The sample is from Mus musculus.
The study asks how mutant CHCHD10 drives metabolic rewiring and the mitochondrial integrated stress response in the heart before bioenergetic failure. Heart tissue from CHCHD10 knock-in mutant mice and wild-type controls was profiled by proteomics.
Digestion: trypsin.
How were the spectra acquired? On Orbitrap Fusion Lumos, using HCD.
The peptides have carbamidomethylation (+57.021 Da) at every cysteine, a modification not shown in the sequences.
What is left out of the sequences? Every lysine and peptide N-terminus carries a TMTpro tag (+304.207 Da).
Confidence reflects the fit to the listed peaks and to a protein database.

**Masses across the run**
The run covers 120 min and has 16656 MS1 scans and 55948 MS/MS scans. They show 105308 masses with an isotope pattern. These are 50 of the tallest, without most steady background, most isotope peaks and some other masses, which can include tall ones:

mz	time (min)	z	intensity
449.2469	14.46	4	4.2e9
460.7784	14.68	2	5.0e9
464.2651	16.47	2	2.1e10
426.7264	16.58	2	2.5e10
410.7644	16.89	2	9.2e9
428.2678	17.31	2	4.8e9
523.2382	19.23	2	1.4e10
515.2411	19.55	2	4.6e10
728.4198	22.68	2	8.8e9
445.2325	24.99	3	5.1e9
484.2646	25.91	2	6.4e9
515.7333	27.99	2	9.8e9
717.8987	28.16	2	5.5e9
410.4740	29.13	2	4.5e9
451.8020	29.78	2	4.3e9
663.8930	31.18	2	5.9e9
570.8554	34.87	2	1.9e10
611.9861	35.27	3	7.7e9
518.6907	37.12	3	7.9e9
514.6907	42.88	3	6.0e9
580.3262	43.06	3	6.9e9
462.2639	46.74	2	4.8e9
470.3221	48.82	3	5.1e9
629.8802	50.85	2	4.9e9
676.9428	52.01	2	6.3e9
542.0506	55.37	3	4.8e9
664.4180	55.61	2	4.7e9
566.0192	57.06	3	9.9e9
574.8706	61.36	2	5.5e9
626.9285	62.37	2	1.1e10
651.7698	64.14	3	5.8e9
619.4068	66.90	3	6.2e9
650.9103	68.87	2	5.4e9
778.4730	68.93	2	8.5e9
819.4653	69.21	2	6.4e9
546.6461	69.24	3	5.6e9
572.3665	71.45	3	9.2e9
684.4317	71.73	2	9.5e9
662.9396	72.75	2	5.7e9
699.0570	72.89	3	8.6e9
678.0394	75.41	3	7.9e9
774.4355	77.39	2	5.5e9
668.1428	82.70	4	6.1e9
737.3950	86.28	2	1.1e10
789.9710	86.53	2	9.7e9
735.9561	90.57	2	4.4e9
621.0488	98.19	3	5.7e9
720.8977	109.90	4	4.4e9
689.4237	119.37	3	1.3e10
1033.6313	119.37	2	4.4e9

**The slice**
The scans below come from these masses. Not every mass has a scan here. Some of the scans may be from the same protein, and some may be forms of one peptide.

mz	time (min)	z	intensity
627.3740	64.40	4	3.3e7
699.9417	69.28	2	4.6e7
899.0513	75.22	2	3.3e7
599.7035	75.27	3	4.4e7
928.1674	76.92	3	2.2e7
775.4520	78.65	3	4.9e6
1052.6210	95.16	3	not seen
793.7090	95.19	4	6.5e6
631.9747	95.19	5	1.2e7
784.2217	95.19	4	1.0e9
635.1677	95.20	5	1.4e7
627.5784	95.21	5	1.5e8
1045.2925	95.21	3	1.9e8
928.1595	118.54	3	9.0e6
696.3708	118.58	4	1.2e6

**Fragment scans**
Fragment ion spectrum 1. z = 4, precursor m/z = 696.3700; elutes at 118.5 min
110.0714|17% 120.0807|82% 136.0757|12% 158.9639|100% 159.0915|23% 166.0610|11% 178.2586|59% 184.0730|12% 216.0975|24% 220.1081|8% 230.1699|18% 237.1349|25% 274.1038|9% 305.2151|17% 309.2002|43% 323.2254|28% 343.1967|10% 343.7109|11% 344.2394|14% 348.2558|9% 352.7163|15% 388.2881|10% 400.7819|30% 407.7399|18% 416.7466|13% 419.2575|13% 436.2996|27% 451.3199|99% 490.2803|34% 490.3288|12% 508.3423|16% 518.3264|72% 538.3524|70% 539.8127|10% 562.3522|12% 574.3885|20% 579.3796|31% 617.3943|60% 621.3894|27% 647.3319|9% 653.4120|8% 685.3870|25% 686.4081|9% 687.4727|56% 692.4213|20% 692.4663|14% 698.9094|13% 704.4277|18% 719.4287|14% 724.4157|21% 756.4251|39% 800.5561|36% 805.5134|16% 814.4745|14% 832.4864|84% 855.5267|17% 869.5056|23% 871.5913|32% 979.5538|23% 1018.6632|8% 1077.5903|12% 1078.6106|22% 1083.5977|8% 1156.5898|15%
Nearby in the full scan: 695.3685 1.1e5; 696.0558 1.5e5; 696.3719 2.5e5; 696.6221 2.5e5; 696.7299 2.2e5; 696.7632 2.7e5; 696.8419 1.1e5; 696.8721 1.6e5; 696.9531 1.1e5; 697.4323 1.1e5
Peptide: NVVSQFVSSMSASADVLAM(ox)SK, 0.99
Ions assigned:
| m/z | ion |
|---|---|
| 451.3199 | y1 |
| 832.4864 | b5 |
| 120.0807 | imm(F) |
| 518.3264 | b2 |
| 538.3524 | y2 |
| 617.3943 | b3 |
| 756.4251 | y4 |
| 621.3894 | y3-CH4SO |
| 685.3870 | y3 |
| 216.0975 | SQ internal |
| 869.5056 | y5 |
| 979.5538 | b6 |
| 692.4213 | y4-CH4SO |
| 704.4277 | b4 |
| 305.2151 | cleaved tag |
| 805.5134 | y5-CH4SO |
| 814.4745 | b5-H2O |
| 419.2575 | b1 |
| 490.3288 | a2 |
| 343.1967 | y3++ |
| 274.1038 | SAD internal |
| 1083.5977 | y7 |
Further peaks fit a co-eluting peptide: GLVLIAFSQYLQK, charge 3, m/z 696.76; its peaks: b3 574.3885, y2 579.3796, b4 687.4727, y3 692.4663, b5 800.5561, y4 855.5267, b6 871.5913, b7 1018.6632

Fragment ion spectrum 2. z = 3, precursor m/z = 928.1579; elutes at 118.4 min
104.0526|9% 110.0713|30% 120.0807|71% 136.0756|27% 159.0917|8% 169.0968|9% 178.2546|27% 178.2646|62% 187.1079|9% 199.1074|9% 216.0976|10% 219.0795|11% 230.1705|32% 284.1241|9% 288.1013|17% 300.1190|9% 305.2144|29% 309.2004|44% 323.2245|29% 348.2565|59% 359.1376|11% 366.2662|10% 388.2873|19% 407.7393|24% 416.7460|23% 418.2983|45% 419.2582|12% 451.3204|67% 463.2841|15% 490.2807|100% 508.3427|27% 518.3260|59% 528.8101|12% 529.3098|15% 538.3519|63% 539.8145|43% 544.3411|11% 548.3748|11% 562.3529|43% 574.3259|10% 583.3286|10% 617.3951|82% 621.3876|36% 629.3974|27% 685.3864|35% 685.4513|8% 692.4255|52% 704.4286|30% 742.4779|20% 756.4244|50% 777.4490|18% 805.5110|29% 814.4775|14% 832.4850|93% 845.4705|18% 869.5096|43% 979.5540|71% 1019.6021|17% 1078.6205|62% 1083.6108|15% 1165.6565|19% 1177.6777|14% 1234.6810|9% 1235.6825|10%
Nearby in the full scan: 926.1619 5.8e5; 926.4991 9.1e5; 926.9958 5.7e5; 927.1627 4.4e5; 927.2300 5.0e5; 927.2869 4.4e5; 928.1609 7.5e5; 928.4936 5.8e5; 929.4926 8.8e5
Same neutral mass as scan 1, in a different charge state and at about the same time. The peaks in common include that scan's b5, b6, y1, y2, y3, y4, y5 and y7.
Peptide: NVVSQFVSSMSASADVLAM(ox)SK, 0.99
Ions assigned:
| m/z | ion |
|---|---|
| 832.4850 | b5 |
| 617.3951 | b3 |
| 120.0807 | imm(F) |
| 979.5540 | b6 |
| 451.3204 | y1 |
| 538.3519 | y2 |
| 1078.6205 | b7 |
| 518.3260 | b2 |
| 692.4255 | y4-CH4SO |
| 756.4244 | y4 |
| 869.5096 | y5 |
| 621.3876 | y3-CH4SO |
| 685.3864 | y3 |
| 704.4286 | b4 |
| 305.2144 | cleaved tag |
| 805.5110 | y5-CH4SO |
| 1165.6565 | b8 |
| 1019.6021 | y7-CH4SO |
| 1083.6108 | y7 |
| 1177.6777 | y9-CH4SO |
| 814.4775 | b5-H2O |
| 419.2582 | b1 |
| 219.0795 | SM internal |
| 216.0976 | SQ internal |
| 1235.6825 | b9-H2O M+1 |
| 187.1079 | VS internal |
| 169.0968 | VS-H2O internal |
| 104.0526 | imm(M) |
| 1234.6810 | b9-H2O |

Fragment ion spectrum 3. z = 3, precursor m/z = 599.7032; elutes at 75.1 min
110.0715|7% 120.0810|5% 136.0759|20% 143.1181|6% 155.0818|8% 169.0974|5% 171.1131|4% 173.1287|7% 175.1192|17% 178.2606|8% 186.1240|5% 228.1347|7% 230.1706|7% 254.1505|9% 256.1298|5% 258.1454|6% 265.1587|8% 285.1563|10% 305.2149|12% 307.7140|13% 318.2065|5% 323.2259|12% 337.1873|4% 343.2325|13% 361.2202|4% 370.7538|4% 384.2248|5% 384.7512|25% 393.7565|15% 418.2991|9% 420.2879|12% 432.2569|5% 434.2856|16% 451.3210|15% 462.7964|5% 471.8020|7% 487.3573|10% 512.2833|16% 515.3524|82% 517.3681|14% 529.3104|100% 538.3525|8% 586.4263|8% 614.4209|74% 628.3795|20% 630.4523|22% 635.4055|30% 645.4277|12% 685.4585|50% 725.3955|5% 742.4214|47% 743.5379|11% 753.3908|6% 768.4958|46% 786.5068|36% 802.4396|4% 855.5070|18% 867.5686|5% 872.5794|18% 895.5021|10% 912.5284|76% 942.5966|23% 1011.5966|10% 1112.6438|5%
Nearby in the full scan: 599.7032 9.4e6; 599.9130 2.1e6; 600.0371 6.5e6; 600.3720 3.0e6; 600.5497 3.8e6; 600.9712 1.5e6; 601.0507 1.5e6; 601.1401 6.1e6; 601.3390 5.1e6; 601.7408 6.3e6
Peptide: PLVATVGLNVPASVR, 0.99
Ions assigned:
| m/z | ion |
|---|---|
| 529.3104 | y5 |
| 515.3524 | b2 |
| 912.5284 | y9 |
| 614.4209 | b3 |
| 685.4585 | b4 |
| 742.4214 | y7 |
| 768.4958 | b5-H2O |
| 786.5068 | b5 |
| 942.5966 | b7 |
| 628.3795 | y6 |
| 855.5070 | y8 |
| 175.1192 | y1 |
| 512.2833 | y5-NH3 |
| 305.2149 | cleaved tag |
| 895.5021 | y9-NH3 |
| 487.3573 | a2 |
| 1011.5966 | y10 |
| 285.1563 | GLN internal |
| 586.4263 | a3 |
| 265.1587 | y5++ |
| 228.1347 | LN internal |
| 143.1181 | VA-CO internal |
| 258.1454 | TVG internal |
| 256.1298 | PAS internal |
| 432.2569 | y4 |
| 1112.6438 | y11 |
| 725.3955 | y7-NH3 |
| 384.2248 | VGLN internal |
| 867.5686 | b6-H2O |
| 169.0974 | PA internal |
| 171.1131 | VA internal |
| 361.2202 | y3 |

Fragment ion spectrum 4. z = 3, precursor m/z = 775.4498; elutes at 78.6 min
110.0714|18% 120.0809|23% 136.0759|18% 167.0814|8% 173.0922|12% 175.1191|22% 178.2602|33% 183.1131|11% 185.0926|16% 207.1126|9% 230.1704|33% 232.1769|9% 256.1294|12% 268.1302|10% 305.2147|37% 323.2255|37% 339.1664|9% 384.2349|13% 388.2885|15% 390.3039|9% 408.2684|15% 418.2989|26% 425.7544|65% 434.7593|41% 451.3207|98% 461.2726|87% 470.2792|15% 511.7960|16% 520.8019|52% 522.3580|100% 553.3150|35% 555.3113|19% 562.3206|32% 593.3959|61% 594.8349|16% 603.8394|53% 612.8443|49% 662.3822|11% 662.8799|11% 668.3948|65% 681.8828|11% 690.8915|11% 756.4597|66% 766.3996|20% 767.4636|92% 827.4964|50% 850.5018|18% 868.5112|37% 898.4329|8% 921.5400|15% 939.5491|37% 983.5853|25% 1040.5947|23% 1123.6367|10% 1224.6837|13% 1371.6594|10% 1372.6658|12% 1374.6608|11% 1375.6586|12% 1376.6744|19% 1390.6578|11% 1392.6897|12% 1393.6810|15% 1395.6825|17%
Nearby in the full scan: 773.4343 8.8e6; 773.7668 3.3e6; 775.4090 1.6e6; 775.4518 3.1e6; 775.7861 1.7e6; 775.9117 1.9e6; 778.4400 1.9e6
Peptide: SYLVTATTTVGVAYAAK, 0.99
Ions assigned:
| m/z | ion |
|---|---|
| 522.3580 | y2 |
| 451.3207 | y1 |
| 767.4636 | b4 |
| 756.4597 | y4 |
| 668.3948 | b3 |
| 593.3959 | y3 |
| 827.4964 | y5 |
| 305.2147 | cleaved tag |
| 939.5491 | b6 |
| 868.5112 | b5 |
| 983.5853 | y7 |
| 1040.5947 | b7 |
| 555.3113 | b2 |
| 136.0759 | imm(Y) |
| 850.5018 | b5-H2O |
| 921.5400 | b6-H2O |
| 1224.6837 | b9-H2O |
| 173.0922 | TA internal |
| 1123.6367 | b8-H2O |

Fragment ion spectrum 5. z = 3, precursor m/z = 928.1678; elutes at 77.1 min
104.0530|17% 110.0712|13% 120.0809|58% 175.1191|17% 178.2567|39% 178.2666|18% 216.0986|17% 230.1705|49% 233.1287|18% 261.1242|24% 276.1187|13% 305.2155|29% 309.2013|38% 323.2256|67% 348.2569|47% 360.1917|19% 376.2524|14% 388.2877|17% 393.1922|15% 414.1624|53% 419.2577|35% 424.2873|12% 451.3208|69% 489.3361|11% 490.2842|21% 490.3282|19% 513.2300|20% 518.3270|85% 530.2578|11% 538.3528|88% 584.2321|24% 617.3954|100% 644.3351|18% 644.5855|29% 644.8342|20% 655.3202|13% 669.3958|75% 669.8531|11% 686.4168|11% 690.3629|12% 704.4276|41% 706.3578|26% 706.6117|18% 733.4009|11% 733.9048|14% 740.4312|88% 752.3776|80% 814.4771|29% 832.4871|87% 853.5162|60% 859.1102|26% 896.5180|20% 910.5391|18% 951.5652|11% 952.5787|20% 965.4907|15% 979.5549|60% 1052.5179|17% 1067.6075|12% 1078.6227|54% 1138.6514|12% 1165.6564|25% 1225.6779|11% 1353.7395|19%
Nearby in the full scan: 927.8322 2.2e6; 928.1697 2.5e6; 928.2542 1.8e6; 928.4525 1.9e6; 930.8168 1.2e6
The same precursor as scan 2, but 41 min earlier. A modification may sit on another residue here, which would move the fragments between the two sites. The peaks in common include that scan's b3, b4, b5, b6, b7, b8, y1 and y2.
Peptide: NVVSQFVSSM(ox)SASADVLAMSK, 0.90
Ions assigned:
| m/z | ion |
|---|---|
| 617.3954 | b3 |
| 740.4312 | y4 |
| 538.3528 | y2 |
| 832.4871 | b5 |
| 518.3270 | b2 |
| 669.3958 | y3 |
| 451.3208 | y1 |
| 979.5549 | b6 |
| 853.5162 | y5 |
| 120.0809 | imm(F) |
| 1078.6227 | b7 |
| 704.4276 | b4 |
| 419.2577 | b1 |
| 305.2155 | cleaved tag |
| 814.4771 | b5-H2O |
| 1165.6564 | b8 |
| 952.5787 | y6 |
| 490.3282 | a2 |
| 104.0530 | imm(M) |
| 216.0986 | SQ internal |
| 1067.6075 | y7 |
| 1138.6514 | y8 |
| 951.5652 | a6 |
| 686.4168 | b4-H2O |
| 1225.6779 | y9 |

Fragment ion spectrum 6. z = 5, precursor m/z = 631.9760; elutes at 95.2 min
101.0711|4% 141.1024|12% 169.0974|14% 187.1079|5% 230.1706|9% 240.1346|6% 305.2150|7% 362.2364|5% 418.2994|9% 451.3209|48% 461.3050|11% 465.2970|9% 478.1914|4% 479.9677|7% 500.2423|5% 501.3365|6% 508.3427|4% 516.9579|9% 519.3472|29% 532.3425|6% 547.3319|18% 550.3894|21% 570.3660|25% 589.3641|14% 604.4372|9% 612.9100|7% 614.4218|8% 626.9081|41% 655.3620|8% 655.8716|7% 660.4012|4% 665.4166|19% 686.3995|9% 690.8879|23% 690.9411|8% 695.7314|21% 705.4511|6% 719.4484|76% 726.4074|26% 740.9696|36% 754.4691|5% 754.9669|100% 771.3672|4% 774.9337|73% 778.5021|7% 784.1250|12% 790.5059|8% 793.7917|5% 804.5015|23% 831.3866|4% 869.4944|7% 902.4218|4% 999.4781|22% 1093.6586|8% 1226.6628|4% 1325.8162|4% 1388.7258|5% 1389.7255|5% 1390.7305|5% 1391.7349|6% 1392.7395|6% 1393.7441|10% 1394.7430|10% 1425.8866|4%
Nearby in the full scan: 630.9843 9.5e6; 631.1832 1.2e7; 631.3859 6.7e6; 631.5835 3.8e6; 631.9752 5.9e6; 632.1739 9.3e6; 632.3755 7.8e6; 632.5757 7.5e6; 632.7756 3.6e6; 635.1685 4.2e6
Peptide: unassigned

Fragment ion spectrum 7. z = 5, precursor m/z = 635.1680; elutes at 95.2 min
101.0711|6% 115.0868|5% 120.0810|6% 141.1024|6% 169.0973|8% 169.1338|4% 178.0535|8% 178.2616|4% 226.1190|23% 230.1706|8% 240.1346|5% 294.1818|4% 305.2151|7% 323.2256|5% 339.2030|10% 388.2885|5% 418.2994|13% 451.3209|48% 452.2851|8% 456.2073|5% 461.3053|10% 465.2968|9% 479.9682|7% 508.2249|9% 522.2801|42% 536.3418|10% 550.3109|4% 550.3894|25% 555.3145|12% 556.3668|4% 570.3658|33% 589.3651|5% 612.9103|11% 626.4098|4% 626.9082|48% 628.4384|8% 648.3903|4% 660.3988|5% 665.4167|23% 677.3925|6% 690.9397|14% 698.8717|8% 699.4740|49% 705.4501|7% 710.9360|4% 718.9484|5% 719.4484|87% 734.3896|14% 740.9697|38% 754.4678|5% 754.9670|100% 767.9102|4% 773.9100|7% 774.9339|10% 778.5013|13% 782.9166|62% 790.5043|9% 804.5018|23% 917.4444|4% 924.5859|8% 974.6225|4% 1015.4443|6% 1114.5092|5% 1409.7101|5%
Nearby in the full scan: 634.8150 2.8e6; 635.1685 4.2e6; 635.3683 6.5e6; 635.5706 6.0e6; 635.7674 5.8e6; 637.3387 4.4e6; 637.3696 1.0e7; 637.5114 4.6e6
Peptide: GVAGALRPLLQGAVPAASEPPVLDVK, carrying a calcium ion in place of two protons (+37.947 Da) at an undetermined site, 0.90
Ions assigned:
| m/z | ion |
|---|---|
| 754.9670 | b13++ |
| 719.4484 | b12++ |
| 782.9166 | y12++ |
| 626.9082 | b10++ |
| 451.3209 | y1 |
| 570.3658 | b9++ |
| 550.3894 | y2 |
| 804.5018 | b14++ |
| 665.4167 | y3 |
| 734.3896 | y11++ |
| 690.9397 | b11++ |
| 778.5013 | y4 |
| 339.2030 | AVPA internal |
| 536.3418 | y7++ |
| 461.3053 | b2 |
| 465.2968 | b7++ |
| 452.2851 | PLLQ internal |
| 698.8717 | y10++ |
| 169.0973 | PA internal |
| 773.9100 | y12-H2O++ |
| 305.2151 | cleaved tag |
| 141.1024 | PA-CO internal |
| 101.0711 | imm(Q) |
| 240.1346 | PAA internal |
| 589.3651 | b4 |
| 660.3988 | b5 |
| 974.6225 | y6 |
| 294.1818 | PPV internal |
| 648.3903 | y3-NH3 |
| 710.9360 | b12-NH3++ |

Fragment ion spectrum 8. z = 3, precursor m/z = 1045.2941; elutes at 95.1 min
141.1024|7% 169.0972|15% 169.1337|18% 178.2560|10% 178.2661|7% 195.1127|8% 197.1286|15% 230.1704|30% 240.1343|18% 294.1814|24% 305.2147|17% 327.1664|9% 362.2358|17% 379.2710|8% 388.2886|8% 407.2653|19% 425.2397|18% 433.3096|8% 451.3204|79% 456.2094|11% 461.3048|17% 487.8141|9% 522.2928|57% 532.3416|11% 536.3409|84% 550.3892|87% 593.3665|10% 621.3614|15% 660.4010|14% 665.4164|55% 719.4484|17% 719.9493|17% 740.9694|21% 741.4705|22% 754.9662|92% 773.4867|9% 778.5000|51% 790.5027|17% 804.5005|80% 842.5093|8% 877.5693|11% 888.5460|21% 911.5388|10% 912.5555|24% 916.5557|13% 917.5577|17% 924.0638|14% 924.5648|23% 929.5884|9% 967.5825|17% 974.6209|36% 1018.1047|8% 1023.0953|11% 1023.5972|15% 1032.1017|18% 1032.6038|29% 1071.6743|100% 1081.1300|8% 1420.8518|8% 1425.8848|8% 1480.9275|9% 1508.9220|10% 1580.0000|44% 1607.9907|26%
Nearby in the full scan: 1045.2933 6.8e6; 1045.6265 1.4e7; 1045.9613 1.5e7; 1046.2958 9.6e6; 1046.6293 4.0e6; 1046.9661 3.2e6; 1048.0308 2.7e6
Relative to scan 7, this peptide measures about 37.94 Da lighter. Shared peaks include scan 7's b13++, b14++, y1, y2, y3, y4, y6 and y7++.
Peptide: GVAGALRPLLQGAVPAASEPPVLDVK, 0.99
Ions assigned:
| m/z | ion |
|---|---|
| 1071.6743 | y7 |
| 754.9662 | b13++ |
| 550.3892 | y2 |
| 536.3409 | y7++ |
| 804.5005 | b14++ |
| 451.3204 | y1 |
| 522.2928 | PPVLD internal |
| 665.4164 | y3 |
| 778.5000 | y4 |
| 1580.0000 | a14 |
| 974.6209 | y6 |
| 1032.6038 | b19++ M+1 |
| 1607.9907 | b14 |
| 294.1814 | PPV internal |
| 912.5555 | b7-NH3 |
| 924.5648 | b17++ M+1 |
| 888.5460 | b16++ |
| 407.2653 | PPVL internal |
| 169.1337 | VP-CO internal |
| 1032.1017 | b19++ |
| 425.2397 | PVLD internal |
| 240.1343 | PAA internal |
| 305.2147 | cleaved tag |
| 967.5825 | b18++ |
| 461.3048 | b2 |
| 719.9493 | b12++ M+1 |
| 362.2358 | b1 |
| 719.4484 | b12++ |
| 169.0972 | PA internal |
| 1023.5972 | b19-NH3++ |
| 197.1286 | VP internal |
| 621.3614 | PPVLDV internal |
| 660.4010 | b5 |
| 924.0638 | b17++ |
| 532.3416 | b3 |
| 456.2094 | PAASE internal |
| 1023.0953 | b19-H2O++ |
| 877.5693 | y5 |
| 1508.9220 | b13 |
| 1480.9275 | a13 |
| 487.8141 | y6++ |
| 773.4867 | b6 |
| 327.1664 | PAAS internal |
| 929.5884 | b7 |
| 195.1127 | PP internal |
| 433.3096 | a2 |
| 1420.8518 | b12-NH3 |
| 141.1024 | PA-CO internal |

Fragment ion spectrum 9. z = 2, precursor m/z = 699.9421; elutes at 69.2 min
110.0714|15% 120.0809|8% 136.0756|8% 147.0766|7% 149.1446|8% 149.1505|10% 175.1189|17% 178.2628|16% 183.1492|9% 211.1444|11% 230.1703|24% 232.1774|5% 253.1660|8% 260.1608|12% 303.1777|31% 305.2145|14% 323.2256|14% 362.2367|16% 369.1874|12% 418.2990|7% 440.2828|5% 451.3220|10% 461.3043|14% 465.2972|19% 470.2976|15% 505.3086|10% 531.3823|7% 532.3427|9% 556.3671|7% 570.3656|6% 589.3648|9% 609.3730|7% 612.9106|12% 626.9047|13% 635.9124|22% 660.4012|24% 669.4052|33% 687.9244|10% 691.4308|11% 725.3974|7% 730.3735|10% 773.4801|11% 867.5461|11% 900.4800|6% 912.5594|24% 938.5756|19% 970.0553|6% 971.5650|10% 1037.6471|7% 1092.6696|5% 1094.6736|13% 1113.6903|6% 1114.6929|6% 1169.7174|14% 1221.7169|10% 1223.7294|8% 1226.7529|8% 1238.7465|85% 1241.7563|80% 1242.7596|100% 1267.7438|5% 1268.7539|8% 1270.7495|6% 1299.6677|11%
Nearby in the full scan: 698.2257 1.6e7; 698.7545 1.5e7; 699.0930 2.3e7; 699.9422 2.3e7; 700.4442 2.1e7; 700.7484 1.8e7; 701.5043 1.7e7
Compared with scan 8, the neutral mass is about 1734.99 Da lighter. Shared peaks include scan 8's b1, b2, b3, b5 and b6.
Peptide: GVAGALRPLLQ, 0.99
Ions assigned:
| m/z | ion |
|---|---|
| 660.4012 | b5 |
| 912.5594 | b7-NH3 |
| 465.2972 | b7++ |
| 938.5756 | y9 |
| 362.2367 | b1 |
| 470.2976 | y4 |
| 305.2145 | cleaved tag |
| 461.3043 | b2 |
| 626.9047 | b10++ |
| 260.1608 | y2 |
| 867.5461 | y8 |
| 691.4308 | p-NH3++ |
| 773.4801 | b6 |
| 505.3086 | b8-NH3++ |
| 532.3427 | b3 |
| 589.3648 | b4 |
| 147.0766 | y1 |
| 609.3730 | y5-NH3 |
| 1037.6471 | y10 |
| 570.3656 | b9++ |

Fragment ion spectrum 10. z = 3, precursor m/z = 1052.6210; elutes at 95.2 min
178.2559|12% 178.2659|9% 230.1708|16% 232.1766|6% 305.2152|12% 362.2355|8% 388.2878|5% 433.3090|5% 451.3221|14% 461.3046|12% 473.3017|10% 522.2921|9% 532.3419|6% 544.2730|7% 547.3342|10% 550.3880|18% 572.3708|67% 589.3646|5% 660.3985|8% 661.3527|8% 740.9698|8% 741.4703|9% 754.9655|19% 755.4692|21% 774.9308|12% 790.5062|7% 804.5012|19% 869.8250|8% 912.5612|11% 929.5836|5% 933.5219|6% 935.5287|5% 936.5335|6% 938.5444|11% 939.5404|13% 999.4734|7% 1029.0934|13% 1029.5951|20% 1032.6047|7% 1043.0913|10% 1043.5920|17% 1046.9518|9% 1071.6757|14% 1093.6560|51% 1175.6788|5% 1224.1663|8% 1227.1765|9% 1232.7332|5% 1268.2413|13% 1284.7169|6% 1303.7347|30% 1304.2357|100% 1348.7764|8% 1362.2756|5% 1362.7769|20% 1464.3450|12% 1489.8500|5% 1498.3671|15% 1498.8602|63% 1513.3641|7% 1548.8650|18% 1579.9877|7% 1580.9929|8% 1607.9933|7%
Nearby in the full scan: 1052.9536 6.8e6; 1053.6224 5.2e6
Peptide: GVAGALRPLLQGAVPAASEPPVLDVK + a sodium ion in place of a proton (+21.982 Da) (site open), 0.40
Ions assigned:
| m/z | ion |
|---|---|
| 1304.2357 | y23-NH3++ |
| 1303.7347 | b24++ |
| 755.4692 | b6-H2O |
| 754.9655 | b13++ |
| 804.5012 | b14++ |
| 1548.8650 | y12 |
| 550.3880 | y2 |
| 1043.5920 | b19++ M+1 |
| 451.3221 | y1 |
| 1071.6757 | y7 |
| 774.9308 | y12++ |
| 461.3046 | b2 |
| 305.2152 | cleaved tag |
| 912.5612 | b7-NH3 |
| 1043.0913 | b19++ |
| 1046.9518 | p-NH3+++ |
| 522.2921 | PPVLD internal |
| 362.2355 | b1 |
| 1580.9929 | a14 M+1 |
| 660.3985 | b5 |
| 1579.9877 | a14 |
| 1607.9933 | b14 |
| 532.3419 | b3 |
| 589.3646 | b4 |
| 929.5836 | b7 |
| 433.3090 | a2 |

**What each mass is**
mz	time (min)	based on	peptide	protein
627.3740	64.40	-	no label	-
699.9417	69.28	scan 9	GVAGALRPLLQ	Uqcrfs1
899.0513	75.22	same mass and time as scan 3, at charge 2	PLVATVGLNVPASVR	Uqcrfs1
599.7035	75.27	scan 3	PLVATVGLNVPASVR	Uqcrfs1
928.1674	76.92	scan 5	NVVSQFVSSM(ox)SASADVLAMSK	Uqcrfs1
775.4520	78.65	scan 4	SYLVTATTTVGVAYAAK	Uqcrfs1
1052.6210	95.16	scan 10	GVAGALRPLLQGAVPAASEPPVLDVK + a sodium ion in place of a proton (+21.982 Da) (site open) (only a guess)	Uqcrfs1, if the peptide is right
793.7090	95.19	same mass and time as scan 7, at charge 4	GVAGALRPLLQGAVPAASEPPVLDVK plus a calcium ion in place of two protons (+37.947 Da), site not determined	Uqcrfs1
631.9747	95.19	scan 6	no label	-
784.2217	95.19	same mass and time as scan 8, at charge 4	GVAGALRPLLQGAVPAASEPPVLDVK	Uqcrfs1
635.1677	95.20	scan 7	GVAGALRPLLQGAVPAASEPPVLDVK with a calcium ion in place of two protons (+37.947 Da) (unlocalised)	Uqcrfs1
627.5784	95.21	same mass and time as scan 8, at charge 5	GVAGALRPLLQGAVPAASEPPVLDVK	Uqcrfs1
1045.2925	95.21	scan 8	GVAGALRPLLQGAVPAASEPPVLDVK	Uqcrfs1
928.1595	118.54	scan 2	NVVSQFVSSMSASADVLAM(ox)SK	Uqcrfs1
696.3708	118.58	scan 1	NVVSQFVSSMSASADVLAM(ox)SK	Uqcrfs1

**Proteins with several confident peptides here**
- Scans 1, 2, 3, 4, 5, 7, 8 and 9: 5 peptides of Cytochrome b-c1 complex subunit Rieske, mitochondrial (Uqcrfs1, Q9CR68). These scans cover residues 21-46, 63-77 and 114-151 of its 274 residues. Scan 10 may belong here too.